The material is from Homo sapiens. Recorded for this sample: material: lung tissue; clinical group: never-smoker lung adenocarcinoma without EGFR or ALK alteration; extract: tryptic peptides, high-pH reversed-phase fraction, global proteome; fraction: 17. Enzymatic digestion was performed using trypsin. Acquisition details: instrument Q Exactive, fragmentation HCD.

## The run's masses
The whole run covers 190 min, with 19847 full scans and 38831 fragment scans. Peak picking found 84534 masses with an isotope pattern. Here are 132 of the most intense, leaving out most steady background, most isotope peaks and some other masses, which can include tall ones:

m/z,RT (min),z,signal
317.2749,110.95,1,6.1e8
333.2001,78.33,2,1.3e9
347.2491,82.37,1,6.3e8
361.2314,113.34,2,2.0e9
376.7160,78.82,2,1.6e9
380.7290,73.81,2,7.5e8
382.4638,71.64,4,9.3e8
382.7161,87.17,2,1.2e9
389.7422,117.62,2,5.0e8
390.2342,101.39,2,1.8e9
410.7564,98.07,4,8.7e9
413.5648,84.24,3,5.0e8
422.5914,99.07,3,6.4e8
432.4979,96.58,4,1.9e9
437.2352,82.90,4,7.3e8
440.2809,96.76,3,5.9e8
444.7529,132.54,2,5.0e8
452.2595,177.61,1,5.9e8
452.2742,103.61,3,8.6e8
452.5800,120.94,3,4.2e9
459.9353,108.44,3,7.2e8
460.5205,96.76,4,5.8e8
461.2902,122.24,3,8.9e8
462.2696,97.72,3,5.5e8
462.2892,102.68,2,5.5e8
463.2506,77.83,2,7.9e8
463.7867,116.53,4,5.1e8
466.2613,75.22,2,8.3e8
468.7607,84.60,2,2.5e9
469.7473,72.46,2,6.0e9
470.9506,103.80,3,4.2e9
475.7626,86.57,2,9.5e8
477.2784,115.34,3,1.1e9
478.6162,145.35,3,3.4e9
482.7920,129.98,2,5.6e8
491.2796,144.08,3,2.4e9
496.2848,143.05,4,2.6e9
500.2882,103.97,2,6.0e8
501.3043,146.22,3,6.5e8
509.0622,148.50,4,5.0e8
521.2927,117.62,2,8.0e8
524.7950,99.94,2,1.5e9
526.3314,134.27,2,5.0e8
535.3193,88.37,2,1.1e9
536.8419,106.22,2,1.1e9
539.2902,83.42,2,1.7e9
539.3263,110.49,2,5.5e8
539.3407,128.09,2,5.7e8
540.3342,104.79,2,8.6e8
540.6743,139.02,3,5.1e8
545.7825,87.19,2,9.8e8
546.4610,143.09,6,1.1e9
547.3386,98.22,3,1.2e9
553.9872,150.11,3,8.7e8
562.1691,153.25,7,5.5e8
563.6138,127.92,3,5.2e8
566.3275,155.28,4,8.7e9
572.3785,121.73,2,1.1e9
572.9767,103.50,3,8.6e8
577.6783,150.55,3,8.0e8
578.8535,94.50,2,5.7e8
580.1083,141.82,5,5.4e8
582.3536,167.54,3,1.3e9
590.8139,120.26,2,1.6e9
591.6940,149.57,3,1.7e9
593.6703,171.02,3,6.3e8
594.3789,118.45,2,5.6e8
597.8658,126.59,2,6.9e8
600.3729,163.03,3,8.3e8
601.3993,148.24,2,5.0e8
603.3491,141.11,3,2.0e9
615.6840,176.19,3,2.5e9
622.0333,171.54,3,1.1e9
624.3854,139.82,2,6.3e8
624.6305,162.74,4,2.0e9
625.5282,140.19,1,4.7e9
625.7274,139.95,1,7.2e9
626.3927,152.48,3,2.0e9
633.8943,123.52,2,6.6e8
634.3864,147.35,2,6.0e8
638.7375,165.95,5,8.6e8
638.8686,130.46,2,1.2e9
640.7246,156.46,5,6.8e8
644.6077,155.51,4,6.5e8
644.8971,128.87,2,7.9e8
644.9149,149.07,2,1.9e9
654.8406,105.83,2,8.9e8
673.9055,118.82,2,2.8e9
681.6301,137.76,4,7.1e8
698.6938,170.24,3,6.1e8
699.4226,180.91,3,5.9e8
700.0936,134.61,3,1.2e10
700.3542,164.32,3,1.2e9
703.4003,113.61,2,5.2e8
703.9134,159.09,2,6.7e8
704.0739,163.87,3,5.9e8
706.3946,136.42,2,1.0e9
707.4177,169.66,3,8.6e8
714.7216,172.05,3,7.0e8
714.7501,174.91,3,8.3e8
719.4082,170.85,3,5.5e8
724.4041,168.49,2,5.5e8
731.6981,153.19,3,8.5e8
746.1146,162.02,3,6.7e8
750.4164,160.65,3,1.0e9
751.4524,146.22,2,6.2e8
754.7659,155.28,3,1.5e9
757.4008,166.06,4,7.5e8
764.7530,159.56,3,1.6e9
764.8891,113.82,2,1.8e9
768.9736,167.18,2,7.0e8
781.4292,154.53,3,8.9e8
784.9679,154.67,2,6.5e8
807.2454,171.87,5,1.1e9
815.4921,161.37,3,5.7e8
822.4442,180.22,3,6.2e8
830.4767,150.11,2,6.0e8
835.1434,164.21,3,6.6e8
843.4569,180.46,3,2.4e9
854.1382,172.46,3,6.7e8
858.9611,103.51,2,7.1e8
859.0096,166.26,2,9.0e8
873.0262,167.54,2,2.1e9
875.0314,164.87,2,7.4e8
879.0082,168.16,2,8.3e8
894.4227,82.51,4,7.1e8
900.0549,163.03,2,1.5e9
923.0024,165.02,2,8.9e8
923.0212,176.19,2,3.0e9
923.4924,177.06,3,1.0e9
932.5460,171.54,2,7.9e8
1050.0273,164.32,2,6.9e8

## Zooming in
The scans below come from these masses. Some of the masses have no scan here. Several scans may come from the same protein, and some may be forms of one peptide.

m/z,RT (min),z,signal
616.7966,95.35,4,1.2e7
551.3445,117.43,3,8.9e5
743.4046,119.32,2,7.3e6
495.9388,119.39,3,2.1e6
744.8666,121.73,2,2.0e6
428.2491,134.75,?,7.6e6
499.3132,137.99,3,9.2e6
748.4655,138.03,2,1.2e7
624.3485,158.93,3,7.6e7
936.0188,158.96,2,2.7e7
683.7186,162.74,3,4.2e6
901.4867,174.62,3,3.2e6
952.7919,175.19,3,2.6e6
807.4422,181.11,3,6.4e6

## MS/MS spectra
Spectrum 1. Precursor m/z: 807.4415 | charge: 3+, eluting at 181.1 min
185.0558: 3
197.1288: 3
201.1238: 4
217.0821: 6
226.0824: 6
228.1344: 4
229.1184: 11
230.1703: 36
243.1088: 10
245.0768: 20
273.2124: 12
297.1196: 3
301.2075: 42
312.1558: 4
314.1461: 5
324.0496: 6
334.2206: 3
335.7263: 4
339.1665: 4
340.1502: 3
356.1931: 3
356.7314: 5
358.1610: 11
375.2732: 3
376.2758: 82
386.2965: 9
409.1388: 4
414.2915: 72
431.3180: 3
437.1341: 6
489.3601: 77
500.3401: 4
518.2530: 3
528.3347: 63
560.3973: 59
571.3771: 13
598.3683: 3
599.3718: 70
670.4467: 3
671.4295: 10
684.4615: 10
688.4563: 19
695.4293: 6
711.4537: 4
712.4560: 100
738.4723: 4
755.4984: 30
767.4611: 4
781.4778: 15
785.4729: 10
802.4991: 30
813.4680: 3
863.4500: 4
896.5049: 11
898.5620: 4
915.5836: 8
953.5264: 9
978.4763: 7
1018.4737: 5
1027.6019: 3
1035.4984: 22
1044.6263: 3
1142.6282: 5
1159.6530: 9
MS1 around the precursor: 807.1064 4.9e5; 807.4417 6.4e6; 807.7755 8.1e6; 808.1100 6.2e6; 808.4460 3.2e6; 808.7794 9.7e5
Ranking:
1. [+229.1629]-ALNALC[+47.9847]DGLIDELNQALK[+229.1629] - 90%
Source protein: Enoyl-CoA hydratase, mitochondrial (ECHS1, P30084)
Assigned peaks:
185.0558: 3 ?
197.1288: 3 ?
201.1238: 4 int ID-CO
217.0821: 6 int DE-CO
226.0824: 6 ?
228.1344: 4 int LN
229.1184: 11 int ID
230.1703: 36 tag ion
243.1088: 10 int NQ
245.0768: 20 int DE
273.2124: 12 a1
297.1196: 3 ?
301.2075: 42 b1
312.1558: 4 ?
314.1461: 5 int NQA
324.0496: 6 int C[+47.9847]DG
334.2206: 3 ?
335.7263: 4 ?
339.1665: 4 ?
340.1502: 3 int IDE-H2O
356.1931: 3 int LNQ
356.7314: 5 ?
358.1610: 11 int IDE
375.2732: 3 ?
376.2758: 82 y1
386.2965: 9 a2
409.1388: 4 ?
414.2915: 72 b2
431.3180: 3 ?
437.1341: 6 int LC[+47.9847]DG
489.3601: 77 y2
500.3401: 4 a3
518.2530: 3 ?
528.3347: 63 b3
560.3973: 59 y3
571.3771: 13 a4
598.3683: 3 ?
599.3718: 70 b4
670.4467: 3 y4-H2O
671.4295: 10 y4-NH3
684.4615: 10 a5
688.4563: 19 y4
695.4293: 6 b5-NH3
711.4537: 4 ?
712.4560: 100 b5
738.4723: 4 ?
755.4984: 30 ?
767.4611: 4 ?
781.4778: 15 ?
785.4729: 10 y5-NH3
802.4991: 30 y5
813.4680: 3 ?
863.4500: 4 b6
896.5049: 11 ?
898.5620: 4 y6-NH3
915.5836: 8 y6
953.5264: 9 ?
978.4763: 7 b7
1018.4737: 5 b8-NH3
1027.6019: 3 y7-NH3
1035.4984: 22 b8
1044.6263: 3 y7
1142.6282: 5 y8-NH3
1159.6530: 9 y8

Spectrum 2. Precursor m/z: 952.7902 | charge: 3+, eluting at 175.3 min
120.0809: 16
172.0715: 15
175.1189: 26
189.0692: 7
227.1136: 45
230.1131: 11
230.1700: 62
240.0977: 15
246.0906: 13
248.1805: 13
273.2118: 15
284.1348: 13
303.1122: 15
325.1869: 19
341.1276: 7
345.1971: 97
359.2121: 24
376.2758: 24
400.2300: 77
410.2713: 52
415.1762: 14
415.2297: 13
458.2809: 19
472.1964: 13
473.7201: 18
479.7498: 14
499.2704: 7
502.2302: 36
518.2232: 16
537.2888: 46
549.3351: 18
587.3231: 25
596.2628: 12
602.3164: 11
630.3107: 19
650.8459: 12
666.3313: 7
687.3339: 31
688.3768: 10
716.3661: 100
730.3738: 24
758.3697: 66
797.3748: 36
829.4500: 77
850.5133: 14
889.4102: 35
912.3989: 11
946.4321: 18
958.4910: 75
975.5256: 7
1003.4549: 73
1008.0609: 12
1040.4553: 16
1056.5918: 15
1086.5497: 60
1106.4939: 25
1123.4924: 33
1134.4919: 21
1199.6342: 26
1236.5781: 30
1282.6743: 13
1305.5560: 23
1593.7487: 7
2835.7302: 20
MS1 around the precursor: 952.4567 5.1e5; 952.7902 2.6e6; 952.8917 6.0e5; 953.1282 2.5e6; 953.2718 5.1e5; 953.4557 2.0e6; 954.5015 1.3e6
Ranking:
1. [+229.1629]-EVEELEQLTQQLM[+15.9949]QDMEHPQR - 99%
Source protein: Zyxin (ZYX, Q15942)
Assigned peaks:
120.0809: 16 ?
172.0715: 15 ?
175.1189: 26 y1
189.0692: 7 ?
227.1136: 45 ?
230.1131: 11 ?
230.1700: 62 tag ion
240.0977: 15 ?
246.0906: 13 ?
248.1805: 13 ?
273.2118: 15 ?
284.1348: 13 ?
303.1122: 15 ?
325.1869: 19 ?
341.1276: 7 ?
345.1971: 97 ?
359.2121: 24 b1
376.2758: 24 ?
400.2300: 77 y3
410.2713: 52 ?
415.1762: 14 ?
415.2297: 13 ?
458.2809: 19 b2
472.1964: 13 ?
473.7201: 18 ?
479.7498: 14 ?
499.2704: 7 ?
502.2302: 36 ?
518.2232: 16 ?
537.2888: 46 y4
549.3351: 18 ?
587.3231: 25 b3
596.2628: 12 ?
602.3164: 11 ?
630.3107: 19 ?
650.8459: 12 ?
666.3313: 7 y5
687.3339: 31 ?
688.3768: 10 ?
716.3661: 100 b4
730.3738: 24 ?
758.3697: 66 ?
797.3748: 36 y6
829.4500: 77 b5
850.5133: 14 ?
889.4102: 35 ?
912.3989: 11 y7
946.4321: 18 ?
958.4910: 75 b6
975.5256: 7 ?
1003.4549: 73 ?
1008.0609: 12 ?
1040.4553: 16 y8
1056.5918: 15 ?
1086.5497: 60 b7
1106.4939: 25 ?
1123.4924: 33 y9-CH4SO
1134.4919: 21 ?
1199.6342: 26 b8
1236.5781: 30 y10-CH4SO
1282.6743: 13 b9-H2O
1305.5560: 23 ?
1593.7487: 7 y13-CH4SO
2835.7302: 20 ?

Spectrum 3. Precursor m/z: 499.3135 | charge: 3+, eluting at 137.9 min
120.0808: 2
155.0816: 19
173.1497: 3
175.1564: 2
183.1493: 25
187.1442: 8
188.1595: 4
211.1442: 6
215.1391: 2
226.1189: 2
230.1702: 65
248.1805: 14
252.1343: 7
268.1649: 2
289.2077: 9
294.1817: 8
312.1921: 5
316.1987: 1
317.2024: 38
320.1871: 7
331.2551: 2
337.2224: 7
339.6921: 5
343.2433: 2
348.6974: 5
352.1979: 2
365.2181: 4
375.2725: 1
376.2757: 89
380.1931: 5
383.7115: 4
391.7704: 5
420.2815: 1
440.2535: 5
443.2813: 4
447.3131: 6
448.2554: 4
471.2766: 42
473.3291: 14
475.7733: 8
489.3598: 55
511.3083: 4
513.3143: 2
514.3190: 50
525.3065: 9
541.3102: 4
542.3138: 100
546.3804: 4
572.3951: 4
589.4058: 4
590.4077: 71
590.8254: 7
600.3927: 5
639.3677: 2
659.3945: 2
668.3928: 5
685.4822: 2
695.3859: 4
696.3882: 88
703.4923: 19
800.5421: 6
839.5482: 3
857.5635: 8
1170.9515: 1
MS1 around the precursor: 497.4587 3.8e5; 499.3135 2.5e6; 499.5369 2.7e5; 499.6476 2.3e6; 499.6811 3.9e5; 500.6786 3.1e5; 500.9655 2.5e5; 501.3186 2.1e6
Ranking:
1. [+229.1629]-SPGAPGPLTLK[+229.1629] - 99%
Source protein: Zyxin (ZYX, Q15942)
Assigned peaks:
120.0808: 2 ?
155.0816: 19 int PG
173.1497: 3 ?
175.1564: 2 ?
183.1493: 25 int PL-CO
187.1442: 8 int LT-CO
188.1595: 4 ?
211.1442: 6 int PL
215.1391: 2 int LT
226.1189: 2 int PGA
230.1702: 65 tag ion
248.1805: 14 ?
252.1343: 7 int PGP
268.1649: 2 int GPL
289.2077: 9 a1
294.1817: 8 int PLT-H2O
312.1921: 5 int PLT
316.1987: 1 ?
317.2024: 38 b1
320.1871: 7 ?
331.2551: 2 ?
337.2224: 7 ?
339.6921: 5 ?
343.2433: 2 y4-H2O++
348.6974: 5 ?
352.1979: 2 ?
365.2181: 4 int PGPL
375.2725: 1 ?
376.2757: 89 y1
380.1931: 5 int PGAPG
383.7115: 4 ?
391.7704: 5 y5-H2O++
420.2815: 1 y6-H2O++
440.2535: 5 ?
443.2813: 4 a3
447.3131: 6 ?
448.2554: 4 ?
471.2766: 42 b3
473.3291: 14 ?
475.7733: 8 ?
489.3598: 55 y2
511.3083: 4 ?
513.3143: 2 ?
514.3190: 50 a4
525.3065: 9 ?
541.3102: 4 ?
542.3138: 100 b4
546.3804: 4 ?
572.3951: 4 y3-H2O
589.4058: 4 ?
590.4077: 71 y3
590.8254: 7 ?
600.3927: 5 ?
639.3677: 2 b5
659.3945: 2 ?
668.3928: 5 a6
685.4822: 2 y4-H2O
695.3859: 4 ?
696.3882: 88 b6
703.4923: 19 y4
800.5421: 6 y5
839.5482: 3 y6-H2O
857.5635: 8 y6
1170.9515: 1 ?

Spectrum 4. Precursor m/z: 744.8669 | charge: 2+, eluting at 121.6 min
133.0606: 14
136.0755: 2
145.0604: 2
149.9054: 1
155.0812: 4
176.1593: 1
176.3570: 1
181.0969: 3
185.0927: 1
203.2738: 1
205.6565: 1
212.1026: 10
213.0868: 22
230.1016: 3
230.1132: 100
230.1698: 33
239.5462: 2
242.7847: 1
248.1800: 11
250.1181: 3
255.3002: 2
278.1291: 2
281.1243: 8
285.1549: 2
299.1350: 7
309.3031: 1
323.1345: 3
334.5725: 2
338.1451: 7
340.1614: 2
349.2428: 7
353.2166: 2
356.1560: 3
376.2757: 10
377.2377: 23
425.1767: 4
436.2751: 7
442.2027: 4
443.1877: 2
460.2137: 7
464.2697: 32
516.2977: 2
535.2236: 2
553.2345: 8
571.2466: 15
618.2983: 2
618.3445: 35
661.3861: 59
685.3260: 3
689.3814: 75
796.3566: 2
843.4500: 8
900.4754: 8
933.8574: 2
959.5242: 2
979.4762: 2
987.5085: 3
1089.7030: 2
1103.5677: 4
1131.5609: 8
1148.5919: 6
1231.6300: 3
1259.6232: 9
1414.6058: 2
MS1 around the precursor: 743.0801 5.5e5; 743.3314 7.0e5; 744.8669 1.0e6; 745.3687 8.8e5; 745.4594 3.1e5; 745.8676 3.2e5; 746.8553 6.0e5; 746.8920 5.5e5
Ranking:
1. [+229.1629]-FSPGAPGGSGSQPN - 99%
Source protein: Zyxin (ZYX, Q15942)
Assigned peaks:
133.0606: 14 y1
136.0755: 2 ?
145.0604: 2 int GS
149.9054: 1 ?
155.0812: 4 int PG
176.1593: 1 ?
176.3570: 1 ?
181.0969: 3 ?
185.0927: 1 int SP
203.2738: 1 ?
205.6565: 1 ?
212.1026: 10 y2-H2O
213.0868: 22 y2-NH3
230.1016: 3 ?
230.1132: 100 y2
230.1698: 33 tag ion
239.5462: 2 ?
242.7847: 1 ?
248.1800: 11 ?
250.1181: 3 ?
255.3002: 2 ?
278.1291: 2 ?
281.1243: 8 ?
285.1549: 2 ?
299.1350: 7 int PGGS
309.3031: 1 ?
323.1345: 3 ?
334.5725: 2 ?
338.1451: 7 ?
340.1614: 2 y3-H2O
349.2428: 7 a1
353.2166: 2 ?
356.1560: 3 int PGGSG
376.2757: 10 ?
377.2377: 23 b1
425.1767: 4 ?
436.2751: 7 a2
442.2027: 4 ?
443.1877: 2 int PGGSGS
460.2137: 7 ?
464.2697: 32 b2
516.2977: 2 ?
535.2236: 2 ?
553.2345: 8 ?
571.2466: 15 y6-H2O
618.2983: 2 ?
618.3445: 35 b4
661.3861: 59 a5
685.3260: 3 ?
689.3814: 75 b5
796.3566: 2 ?
843.4500: 8 b7
900.4754: 8 b8
933.8574: 2 ?
959.5242: 2 ?
979.4762: 2 ?
987.5085: 3 b9
1089.7030: 2 ?
1103.5677: 4 a11
1131.5609: 8 b11
1148.5919: 6 ?
1231.6300: 3 a12
1259.6232: 9 b12
1414.6058: 2 ?

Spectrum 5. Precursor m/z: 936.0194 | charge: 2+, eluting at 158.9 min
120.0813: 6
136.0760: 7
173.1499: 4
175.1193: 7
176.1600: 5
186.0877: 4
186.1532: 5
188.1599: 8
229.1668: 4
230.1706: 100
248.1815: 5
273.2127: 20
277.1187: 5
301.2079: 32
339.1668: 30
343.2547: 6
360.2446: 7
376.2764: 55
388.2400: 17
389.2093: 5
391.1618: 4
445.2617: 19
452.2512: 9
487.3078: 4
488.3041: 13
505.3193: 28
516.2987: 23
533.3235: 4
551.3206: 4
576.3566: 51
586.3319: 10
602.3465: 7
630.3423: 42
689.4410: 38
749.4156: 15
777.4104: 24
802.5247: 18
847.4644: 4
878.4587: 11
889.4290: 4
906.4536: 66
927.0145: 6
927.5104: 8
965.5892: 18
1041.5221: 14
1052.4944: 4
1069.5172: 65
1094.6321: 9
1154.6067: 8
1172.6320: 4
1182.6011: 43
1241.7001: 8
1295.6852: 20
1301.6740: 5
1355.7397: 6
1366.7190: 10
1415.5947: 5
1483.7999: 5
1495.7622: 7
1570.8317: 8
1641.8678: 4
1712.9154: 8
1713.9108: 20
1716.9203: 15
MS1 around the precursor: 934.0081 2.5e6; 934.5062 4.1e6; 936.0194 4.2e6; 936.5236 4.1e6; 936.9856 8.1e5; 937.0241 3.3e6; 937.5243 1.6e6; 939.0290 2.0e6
Ranking:
1. [+229.1629]-ASGANFEYIIAEK[+229.1629] - 99%
Source protein: Enoyl-CoA hydratase, mitochondrial (ECHS1, P30084)
Assigned peaks:
120.0813: 6 imm(F)
136.0760: 7 imm(Y)
173.1499: 4 ?
175.1193: 7 ?
176.1600: 5 ?
186.0877: 4 int AN
186.1532: 5 ?
188.1599: 8 ?
229.1668: 4 ?
230.1706: 100 tag ion
248.1815: 5 ?
273.2127: 20 a1
277.1187: 5 int FE
301.2079: 32 b1
339.1668: 30 ?
343.2547: 6 ?
360.2446: 7 a2
376.2764: 55 y1
388.2400: 17 b2
389.2093: 5 ?
391.1618: 4 int NFE
445.2617: 19 b3
452.2512: 9 ?
487.3078: 4 y2-H2O
488.3041: 13 a4
505.3193: 28 y2
516.2987: 23 b4
533.3235: 4 ?
551.3206: 4 ?
576.3566: 51 y3
586.3319: 10 ?
602.3465: 7 a5
630.3423: 42 b5
689.4410: 38 y4
749.4156: 15 a6
777.4104: 24 b6
802.5247: 18 y5
847.4644: 4 ?
878.4587: 11 a7
889.4290: 4 b7-NH3
906.4536: 66 b7
927.0145: 6 precursor-H2O++
927.5104: 8 precursor-NH3++
965.5892: 18 y6
1041.5221: 14 a8
1052.4944: 4 b8-NH3
1069.5172: 65 b8
1094.6321: 9 y7
1154.6067: 8 a9
1172.6320: 4 ?
1182.6011: 43 b9
1241.7001: 8 y8
1295.6852: 20 b10
1301.6740: 5 ?
1355.7397: 6 y9
1366.7190: 10 b11
1415.5947: 5 ?
1483.7999: 5 y11
1495.7622: 7 b12
1570.8317: 8 y12
1641.8678: 4 ?
1712.9154: 8 ?
1713.9108: 20 ?
1716.9203: 15 ?

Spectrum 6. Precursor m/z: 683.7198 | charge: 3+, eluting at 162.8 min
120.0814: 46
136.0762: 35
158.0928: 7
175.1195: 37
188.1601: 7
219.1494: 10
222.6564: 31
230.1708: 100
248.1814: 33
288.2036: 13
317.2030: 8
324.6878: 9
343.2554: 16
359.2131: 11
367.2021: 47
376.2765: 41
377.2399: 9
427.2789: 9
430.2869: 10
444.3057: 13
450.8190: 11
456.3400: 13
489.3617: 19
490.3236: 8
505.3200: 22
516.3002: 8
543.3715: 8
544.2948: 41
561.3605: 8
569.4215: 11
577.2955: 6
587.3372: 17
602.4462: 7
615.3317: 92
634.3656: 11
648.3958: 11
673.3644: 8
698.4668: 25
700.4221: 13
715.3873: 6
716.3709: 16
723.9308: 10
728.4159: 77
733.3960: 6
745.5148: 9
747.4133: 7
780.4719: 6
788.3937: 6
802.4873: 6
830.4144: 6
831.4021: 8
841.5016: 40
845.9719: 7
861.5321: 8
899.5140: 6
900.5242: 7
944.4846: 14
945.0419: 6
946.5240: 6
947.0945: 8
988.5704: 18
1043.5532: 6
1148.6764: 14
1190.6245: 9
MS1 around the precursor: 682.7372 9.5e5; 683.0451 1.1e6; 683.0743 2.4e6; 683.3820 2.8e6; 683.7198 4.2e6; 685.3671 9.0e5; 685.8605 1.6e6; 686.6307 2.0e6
Ranking:
1. [+229.1629]-EGQAIIFVIDSSDRLR isolated at M+1 - 99%
Source protein: ADP-ribosylation factor-like protein 6 (ARL6, Q9H0F7)
Assigned peaks:
120.0814: 46 imm(F)
136.0762: 35 ?
158.0928: 7 y1-NH3
175.1195: 37 y1
188.1601: 7 ?
219.1494: 10 ?
222.6564: 31 y3++
230.1708: 100 tag ion
248.1814: 33 ?
288.2036: 13 y2
317.2030: 8 ?
324.6878: 9 ?
343.2554: 16 ?
359.2131: 11 b1
367.2021: 47 y6++
376.2765: 41 ?
377.2399: 9 ?
427.2789: 9 y3-NH3
430.2869: 10 ?
444.3057: 13 y3
450.8190: 11 ?
456.3400: 13 ?
489.3617: 19 ?
490.3236: 8 ?
505.3200: 22 ?
516.3002: 8 a3
543.3715: 8 ?
544.2948: 41 b3
561.3605: 8 ?
569.4215: 11 ?
577.2955: 6 ?
587.3372: 17 a4
602.4462: 7 ?
615.3317: 92 b4
634.3656: 11 ?
648.3958: 11 ?
673.3644: 8 ?
698.4668: 25 ?
700.4221: 13 a5
715.3873: 6 y6-H2O
716.3709: 16 y6-NH3
723.9308: 10 ?
728.4159: 77 b5
733.3960: 6 y6
745.5148: 9 ?
747.4133: 7 ?
780.4719: 6 ?
788.3937: 6 ?
802.4873: 6 ?
830.4144: 6 y7-H2O
831.4021: 8 y7-NH3
841.5016: 40 b6
845.9719: 7 ?
861.5321: 8 ?
899.5140: 6 ?
900.5242: 7 ?
944.4846: 14 y8-NH3
945.0419: 6 ?
946.5240: 6 ?
947.0945: 8 ?
988.5704: 18 b7
1043.5532: 6 y9-NH3
1148.6764: 14 ?
1190.6245: 9 y10-NH3

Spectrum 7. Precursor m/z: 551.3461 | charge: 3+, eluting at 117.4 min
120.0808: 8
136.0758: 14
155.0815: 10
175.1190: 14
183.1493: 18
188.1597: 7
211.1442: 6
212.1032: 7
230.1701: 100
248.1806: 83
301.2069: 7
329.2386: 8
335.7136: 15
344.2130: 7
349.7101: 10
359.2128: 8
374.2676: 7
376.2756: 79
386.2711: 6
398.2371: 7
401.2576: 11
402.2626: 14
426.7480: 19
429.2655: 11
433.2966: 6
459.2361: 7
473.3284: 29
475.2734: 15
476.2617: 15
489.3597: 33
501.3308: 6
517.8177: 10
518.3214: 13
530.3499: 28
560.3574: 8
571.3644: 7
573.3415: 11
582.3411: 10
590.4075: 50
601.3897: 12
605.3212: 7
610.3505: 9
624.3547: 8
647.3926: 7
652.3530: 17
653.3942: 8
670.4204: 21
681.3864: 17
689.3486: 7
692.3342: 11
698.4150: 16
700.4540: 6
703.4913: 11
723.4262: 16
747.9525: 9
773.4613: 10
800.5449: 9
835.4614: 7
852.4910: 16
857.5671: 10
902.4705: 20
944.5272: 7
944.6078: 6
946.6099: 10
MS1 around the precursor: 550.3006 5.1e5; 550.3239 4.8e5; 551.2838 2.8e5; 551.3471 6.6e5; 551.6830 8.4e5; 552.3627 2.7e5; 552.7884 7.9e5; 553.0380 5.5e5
Relative to scan 3, this peptide measures about 156.10 Da heavier. Shared peaks include that scan's y1, y2, y3, y4, y5 and y6. Moved by the same mass: scan 3's b4 to 698.4150 (b5 here), b6 to 852.4910 (b7 here).
Ranking:
1. [+229.1629]-RSPGAPGPLTLK[+229.1629] - 99%
Source protein: Zyxin (ZYX, Q15942)
Assigned peaks:
120.0808: 8 ?
136.0758: 14 ?
155.0815: 10 ?
175.1190: 14 ?
183.1493: 18 ?
188.1597: 7 ?
211.1442: 6 ?
212.1032: 7 ?
230.1701: 100 tag ion
248.1806: 83 ?
301.2069: 7 ?
329.2386: 8 ?
335.7136: 15 ?
344.2130: 7 ?
349.7101: 10 b5++
359.2128: 8 ?
374.2676: 7 ?
376.2756: 79 y1
386.2711: 6 b1
398.2371: 7 b6++
401.2576: 11 ?
402.2626: 14 ?
426.7480: 19 b7++
429.2655: 11 ?
433.2966: 6 ?
459.2361: 7 ?
473.3284: 29 ?
475.2734: 15 b8++
476.2617: 15 ?
489.3597: 33 y2
501.3308: 6 ?
517.8177: 10 ?
518.3214: 13 ?
530.3499: 28 ?
560.3574: 8 ?
571.3644: 7 ?
573.3415: 11 ?
582.3411: 10 b10++
590.4075: 50 y3
601.3897: 12 ?
605.3212: 7 ?
610.3505: 9 b4-NH3
624.3547: 8 ?
647.3926: 7 ?
652.3530: 17 ?
653.3942: 8 ?
670.4204: 21 a5
681.3864: 17 b5-NH3
689.3486: 7 ?
692.3342: 11 ?
698.4150: 16 b5
700.4540: 6 ?
703.4913: 11 y4
723.4262: 16 ?
747.9525: 9 ?
773.4613: 10 ?
800.5449: 9 y5
835.4614: 7 b7-NH3
852.4910: 16 b7
857.5671: 10 y6
902.4705: 20 ?
944.5272: 7 ?
944.6078: 6 ?
946.6099: 10 ?

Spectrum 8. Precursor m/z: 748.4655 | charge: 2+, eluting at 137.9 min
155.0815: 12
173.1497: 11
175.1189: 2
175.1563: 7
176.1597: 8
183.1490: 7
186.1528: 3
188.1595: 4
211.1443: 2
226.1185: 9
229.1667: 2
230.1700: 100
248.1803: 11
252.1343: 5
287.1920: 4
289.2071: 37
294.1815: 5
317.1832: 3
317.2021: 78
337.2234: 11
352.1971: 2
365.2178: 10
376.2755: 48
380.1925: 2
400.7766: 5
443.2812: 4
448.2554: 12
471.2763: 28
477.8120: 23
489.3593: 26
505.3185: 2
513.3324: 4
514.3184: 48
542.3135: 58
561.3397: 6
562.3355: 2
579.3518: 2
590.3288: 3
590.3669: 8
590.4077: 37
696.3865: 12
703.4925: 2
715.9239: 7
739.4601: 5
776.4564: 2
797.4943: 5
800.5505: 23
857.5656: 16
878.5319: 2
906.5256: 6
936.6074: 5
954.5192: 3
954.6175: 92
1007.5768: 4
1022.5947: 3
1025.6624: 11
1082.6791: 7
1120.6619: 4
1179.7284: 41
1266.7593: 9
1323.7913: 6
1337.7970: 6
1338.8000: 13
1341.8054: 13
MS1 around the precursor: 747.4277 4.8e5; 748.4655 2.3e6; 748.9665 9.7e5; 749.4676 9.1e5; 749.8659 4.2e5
Same neutral mass as scan 3, in a different charge state and at about the same time. Recurring here: scan 3's b4, b6, y1, y2, y3, y4, y5 and y6.
Ranking:
1. [+229.1629]-SPGAPGPLTLK[+229.1629] - 99%
Source protein: Zyxin (ZYX, Q15942)
Assigned peaks:
155.0815: 12 int PG
173.1497: 11 ?
175.1189: 2 ?
175.1563: 7 ?
176.1597: 8 ?
183.1490: 7 int PL-CO
186.1528: 3 ?
188.1595: 4 ?
211.1443: 2 int PL
226.1185: 9 int PGA
229.1667: 2 ?
230.1700: 100 tag ion
248.1803: 11 ?
252.1343: 5 int PGP
287.1920: 4 ?
289.2071: 37 a1
294.1815: 5 ?
317.1832: 3 ?
317.2021: 78 b1
337.2234: 11 ?
352.1971: 2 ?
365.2178: 10 int PGPL
376.2755: 48 y1
380.1925: 2 int PGAPG
400.7766: 5 y5++
443.2812: 4 a3
448.2554: 12 ?
471.2763: 28 b3
477.8120: 23 y7++
489.3593: 26 y2
505.3185: 2 ?
513.3324: 4 y8++
514.3184: 48 a4
542.3135: 58 b4
561.3397: 6 ?
562.3355: 2 ?
579.3518: 2 int PGPLTL
590.3288: 3 ?
590.3669: 8 y10++
590.4077: 37 y3
696.3865: 12 b6
703.4925: 2 y4
715.9239: 7 ?
739.4601: 5 precursor-H2O++
776.4564: 2 ?
797.4943: 5 ?
800.5505: 23 y5
857.5656: 16 y6
878.5319: 2 a8
906.5256: 6 b8
936.6074: 5 y7-H2O
954.5192: 3 ?
954.6175: 92 y7
1007.5768: 4 b9
1022.5947: 3 ?
1025.6624: 11 y8
1082.6791: 7 y9
1120.6619: 4 b10
1179.7284: 41 y10
1266.7593: 9 ?
1323.7913: 6 ?
1337.7970: 6 ?
1338.8000: 13 ?
1341.8054: 13 ?

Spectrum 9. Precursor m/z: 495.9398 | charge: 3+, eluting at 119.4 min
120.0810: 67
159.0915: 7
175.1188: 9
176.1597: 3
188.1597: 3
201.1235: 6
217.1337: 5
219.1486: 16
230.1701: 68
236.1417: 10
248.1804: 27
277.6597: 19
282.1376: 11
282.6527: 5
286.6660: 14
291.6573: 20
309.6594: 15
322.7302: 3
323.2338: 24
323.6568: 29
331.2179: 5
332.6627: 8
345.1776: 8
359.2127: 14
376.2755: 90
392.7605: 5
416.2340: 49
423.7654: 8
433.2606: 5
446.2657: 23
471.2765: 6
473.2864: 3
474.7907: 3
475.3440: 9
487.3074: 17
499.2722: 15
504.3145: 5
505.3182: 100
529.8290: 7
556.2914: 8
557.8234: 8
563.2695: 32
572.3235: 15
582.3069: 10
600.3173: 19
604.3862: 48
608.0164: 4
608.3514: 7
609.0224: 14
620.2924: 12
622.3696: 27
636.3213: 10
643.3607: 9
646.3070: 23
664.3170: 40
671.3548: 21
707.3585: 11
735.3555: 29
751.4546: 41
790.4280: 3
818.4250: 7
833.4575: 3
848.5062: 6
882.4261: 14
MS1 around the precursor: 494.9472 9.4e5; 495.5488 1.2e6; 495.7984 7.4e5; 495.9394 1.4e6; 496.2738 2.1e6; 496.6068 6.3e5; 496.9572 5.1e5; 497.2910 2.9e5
Ranking:
1. [+229.1629]-EGM[+15.9949]TAFVEK[+229.1629] - 99%
Source protein: Enoyl-CoA hydratase, mitochondrial (ECHS1, P30084)
Assigned peaks:
120.0810: 67 imm(F)
159.0915: 7 ?
175.1188: 9 ?
176.1597: 3 ?
188.1597: 3 ?
201.1235: 6 ?
217.1337: 5 ?
219.1486: 16 ?
230.1701: 68 tag ion
236.1417: 10 ?
248.1804: 27 ?
277.6597: 19 ?
282.1376: 11 ?
282.6527: 5 ?
286.6660: 14 ?
291.6573: 20 ?
309.6594: 15 ?
322.7302: 3 ?
323.2338: 24 ?
323.6568: 29 ?
331.2179: 5 a1
332.6627: 8 ?
345.1776: 8 ?
359.2127: 14 b1
376.2755: 90 y1
392.7605: 5 ?
416.2340: 49 b2
423.7654: 8 ?
433.2606: 5 ?
446.2657: 23 ?
471.2765: 6 ?
473.2864: 3 ?
474.7907: 3 ?
475.3440: 9 ?
487.3074: 17 y2-H2O
499.2722: 15 b3-CH4SO
504.3145: 5 ?
505.3182: 100 y2
529.8290: 7 ?
556.2914: 8 ?
557.8234: 8 ?
563.2695: 32 b3
572.3235: 15 ?
582.3069: 10 ?
600.3173: 19 b4-CH4SO
604.3862: 48 y3
608.0164: 4 ?
608.3514: 7 ?
609.0224: 14 ?
620.2924: 12 ?
622.3696: 27 ?
636.3213: 10 a4
643.3607: 9 ?
646.3070: 23 b4-H2O
664.3170: 40 b4
671.3548: 21 b5-CH4SO
707.3585: 11 a5
735.3555: 29 b5
751.4546: 41 y4
790.4280: 3 ?
818.4250: 7 b6-CH4SO
833.4575: 3 ?
848.5062: 6 ?
882.4261: 14 b6

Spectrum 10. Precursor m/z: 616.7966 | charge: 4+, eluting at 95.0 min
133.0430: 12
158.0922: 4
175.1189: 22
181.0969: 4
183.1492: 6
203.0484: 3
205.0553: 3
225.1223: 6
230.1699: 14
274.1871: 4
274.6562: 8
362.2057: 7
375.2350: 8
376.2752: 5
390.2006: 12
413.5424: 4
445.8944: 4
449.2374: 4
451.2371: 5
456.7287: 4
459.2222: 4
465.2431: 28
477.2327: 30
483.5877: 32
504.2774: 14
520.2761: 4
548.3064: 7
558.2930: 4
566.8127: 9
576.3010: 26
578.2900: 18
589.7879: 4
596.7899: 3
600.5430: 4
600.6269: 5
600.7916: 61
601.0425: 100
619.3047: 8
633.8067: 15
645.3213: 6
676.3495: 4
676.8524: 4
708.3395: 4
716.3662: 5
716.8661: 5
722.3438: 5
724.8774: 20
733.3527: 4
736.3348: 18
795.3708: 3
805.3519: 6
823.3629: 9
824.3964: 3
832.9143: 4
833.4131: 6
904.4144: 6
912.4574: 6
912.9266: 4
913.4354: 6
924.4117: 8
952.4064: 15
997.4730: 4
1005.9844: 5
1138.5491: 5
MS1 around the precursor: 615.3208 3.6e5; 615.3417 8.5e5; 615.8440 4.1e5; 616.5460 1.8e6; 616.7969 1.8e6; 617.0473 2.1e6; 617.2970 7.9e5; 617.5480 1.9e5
Ranking:
1. [+229.1629]-C[+57.0215]SVC[+57.0215]SEPIM[+15.9949]PEPGRDETVR - 90%
Source protein: Zyxin (ZYX, Q15942)
Assigned peaks:
133.0430: 12 imm(C(cam))
158.0922: 4 y1-NH3
175.1189: 22 y1
181.0969: 4 ?
183.1492: 6 ?
203.0484: 3 ?
205.0553: 3 ?
225.1223: 6 ?
230.1699: 14 tag ion
274.1871: 4 y2
274.6562: 8 ?
362.2057: 7 a1
375.2350: 8 y3
376.2752: 5 ?
390.2006: 12 b1
413.5424: 4 ?
445.8944: 4 ?
449.2374: 4 a2
451.2371: 5 ?
456.7287: 4 y8-NH3++
459.2222: 4 b2-H2O
465.2431: 28 y8++
477.2327: 30 b2
483.5877: 32 ?
504.2774: 14 y4
520.2761: 4 ?
548.3064: 7 a3
558.2930: 4 b3-H2O
566.8127: 9 ?
576.3010: 26 b3
578.2900: 18 y10++
589.7879: 4 ?
596.7899: 3 ?
600.5430: 4 ?
600.6269: 5 ?
600.7916: 61 precursor-CH4SO++++
601.0425: 100 precursor-CH4SO++++ M+1
619.3047: 8 y5
633.8067: 15 ?
645.3213: 6 ?
676.3495: 4 ?
676.8524: 4 ?
708.3395: 4 a4
716.3662: 5 ?
716.8661: 5 ?
722.3438: 5 ?
724.8774: 20 ?
733.3527: 4 ?
736.3348: 18 b4
795.3708: 3 a5
805.3519: 6 b5-H2O
823.3629: 9 b5
824.3964: 3 ?
832.9143: 4 ?
833.4131: 6 ?
904.4144: 6 ?
912.4574: 6 y8-NH3
912.9266: 4 ?
913.4354: 6 ?
924.4117: 8 a6
952.4064: 15 b6
997.4730: 4 ?
1005.9844: 5 ?
1138.5491: 5 y10-NH3

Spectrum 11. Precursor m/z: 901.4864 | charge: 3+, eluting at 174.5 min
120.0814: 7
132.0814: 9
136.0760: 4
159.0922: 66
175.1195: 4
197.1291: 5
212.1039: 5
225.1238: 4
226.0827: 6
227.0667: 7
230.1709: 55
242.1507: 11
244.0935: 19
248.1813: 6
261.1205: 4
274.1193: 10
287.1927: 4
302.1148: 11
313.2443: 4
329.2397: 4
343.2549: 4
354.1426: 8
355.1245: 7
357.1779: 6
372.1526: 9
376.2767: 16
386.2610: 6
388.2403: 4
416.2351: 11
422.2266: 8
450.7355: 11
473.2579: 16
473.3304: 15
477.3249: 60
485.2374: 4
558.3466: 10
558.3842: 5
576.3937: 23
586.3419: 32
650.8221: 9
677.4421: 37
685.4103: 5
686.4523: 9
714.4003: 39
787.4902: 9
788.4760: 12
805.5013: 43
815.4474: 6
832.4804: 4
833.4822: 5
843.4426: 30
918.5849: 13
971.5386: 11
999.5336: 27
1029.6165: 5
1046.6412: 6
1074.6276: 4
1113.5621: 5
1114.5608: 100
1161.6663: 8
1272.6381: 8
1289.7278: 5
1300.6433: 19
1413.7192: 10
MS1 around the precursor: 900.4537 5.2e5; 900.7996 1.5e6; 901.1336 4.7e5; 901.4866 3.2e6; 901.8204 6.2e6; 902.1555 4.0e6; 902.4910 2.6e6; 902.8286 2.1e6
Ranking:
1. [+229.1629]-GEGLQEGVDWLQDQIQTVK[+229.1629]T - 99%
Source protein: ADP-ribosylation factor-like protein 6 (ARL6, Q9H0F7)
Assigned peaks:
120.0814: 7 ?
132.0814: 9 ?
136.0760: 4 ?
159.0922: 66 imm(W)
175.1195: 4 ?
197.1291: 5 ?
212.1039: 5 ?
225.1238: 4 ?
226.0827: 6 ?
227.0667: 7 ?
230.1709: 55 tag ion
242.1507: 11 int LQ
244.0935: 19 int QD
248.1813: 6 ?
261.1205: 4 ?
274.1193: 10 int DW-CO
287.1927: 4 b1
302.1148: 11 int DW
313.2443: 4 ?
329.2397: 4 ?
343.2549: 4 ?
354.1426: 8 ?
355.1245: 7 ?
357.1779: 6 int LQD
372.1526: 9 int QDQ
376.2767: 16 ?
386.2610: 6 ?
388.2403: 4 a2
416.2351: 11 b2
422.2266: 8 ?
450.7355: 11 ?
473.2579: 16 b3
473.3304: 15 ?
477.3249: 60 y2
485.2374: 4 int LQDQ
558.3466: 10 a4
558.3842: 5 y3-H2O
576.3937: 23 y3
586.3419: 32 b4
650.8221: 9 ?
677.4421: 37 y4
685.4103: 5 ?
686.4523: 9 ?
714.4003: 39 b5
787.4902: 9 y5-H2O
788.4760: 12 y5-NH3
805.5013: 43 y5
815.4474: 6 a6
832.4804: 4 ?
833.4822: 5 ?
843.4426: 30 b6
918.5849: 13 y6
971.5386: 11 a8
999.5336: 27 b8
1029.6165: 5 y7-NH3
1046.6412: 6 y7
1074.6276: 4 ?
1113.5621: 5 ?
1114.5608: 100 b9
1161.6663: 8 y8
1272.6381: 8 a10
1289.7278: 5 y9
1300.6433: 19 b10
1413.7192: 10 b11

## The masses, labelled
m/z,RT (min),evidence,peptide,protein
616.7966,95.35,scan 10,[+229.1629]-C[+57.0215]SVC[+57.0215]SEPIM[+15.9949]PEPGRDETVR,ZYX
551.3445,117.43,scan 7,[+229.1629]-RSPGAPGPLTLK[+229.1629],ZYX
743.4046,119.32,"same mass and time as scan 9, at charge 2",[+229.1629]-EGM[+15.9949]TAFVEK[+229.1629],ECHS1
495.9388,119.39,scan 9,[+229.1629]-EGM[+15.9949]TAFVEK[+229.1629],ECHS1
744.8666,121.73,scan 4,[+229.1629]-FSPGAPGGSGSQPN,ZYX
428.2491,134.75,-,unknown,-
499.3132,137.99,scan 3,[+229.1629]-SPGAPGPLTLK[+229.1629],ZYX
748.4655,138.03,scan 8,[+229.1629]-SPGAPGPLTLK[+229.1629],ZYX
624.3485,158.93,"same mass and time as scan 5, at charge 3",[+229.1629]-ASGANFEYIIAEK[+229.1629],ECHS1
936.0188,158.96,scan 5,[+229.1629]-ASGANFEYIIAEK[+229.1629],ECHS1
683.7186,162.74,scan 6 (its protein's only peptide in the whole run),[+229.1629]-EGQAIIFVIDSSDRLR isolated at M+1,ARL6 (rests on one peptide)
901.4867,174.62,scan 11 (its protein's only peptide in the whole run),[+229.1629]-GEGLQEGVDWLQDQIQTVK[+229.1629]T,ARL6 (rests on one peptide)
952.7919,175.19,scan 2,[+229.1629]-EVEELEQLTQQLM[+15.9949]QDMEHPQR,ZYX
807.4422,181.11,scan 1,[+229.1629]-ALNALC[+47.9847]DGLIDELNQALK[+229.1629],ECHS1

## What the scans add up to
- Scans 1, 5 and 9: 3 peptides of Enoyl-CoA hydratase, mitochondrial (ECHS1, P30084). These scans cover residues 28-40, 57-74 and 274-282 of its 290 residues.
- Scans 2, 3, 4, 7, 8 and 10: 5 peptides of Zyxin (ZYX, Q15942). These scans cover residues 280-293, 343-375 and 504-522 of its 572 residues.
- Scans 6 and 11: 2 peptides of ADP-ribosylation factor-like protein 6 (ARL6, Q9H0F7). These scans cover residues 86-101 and 167-186 of its 186 residues.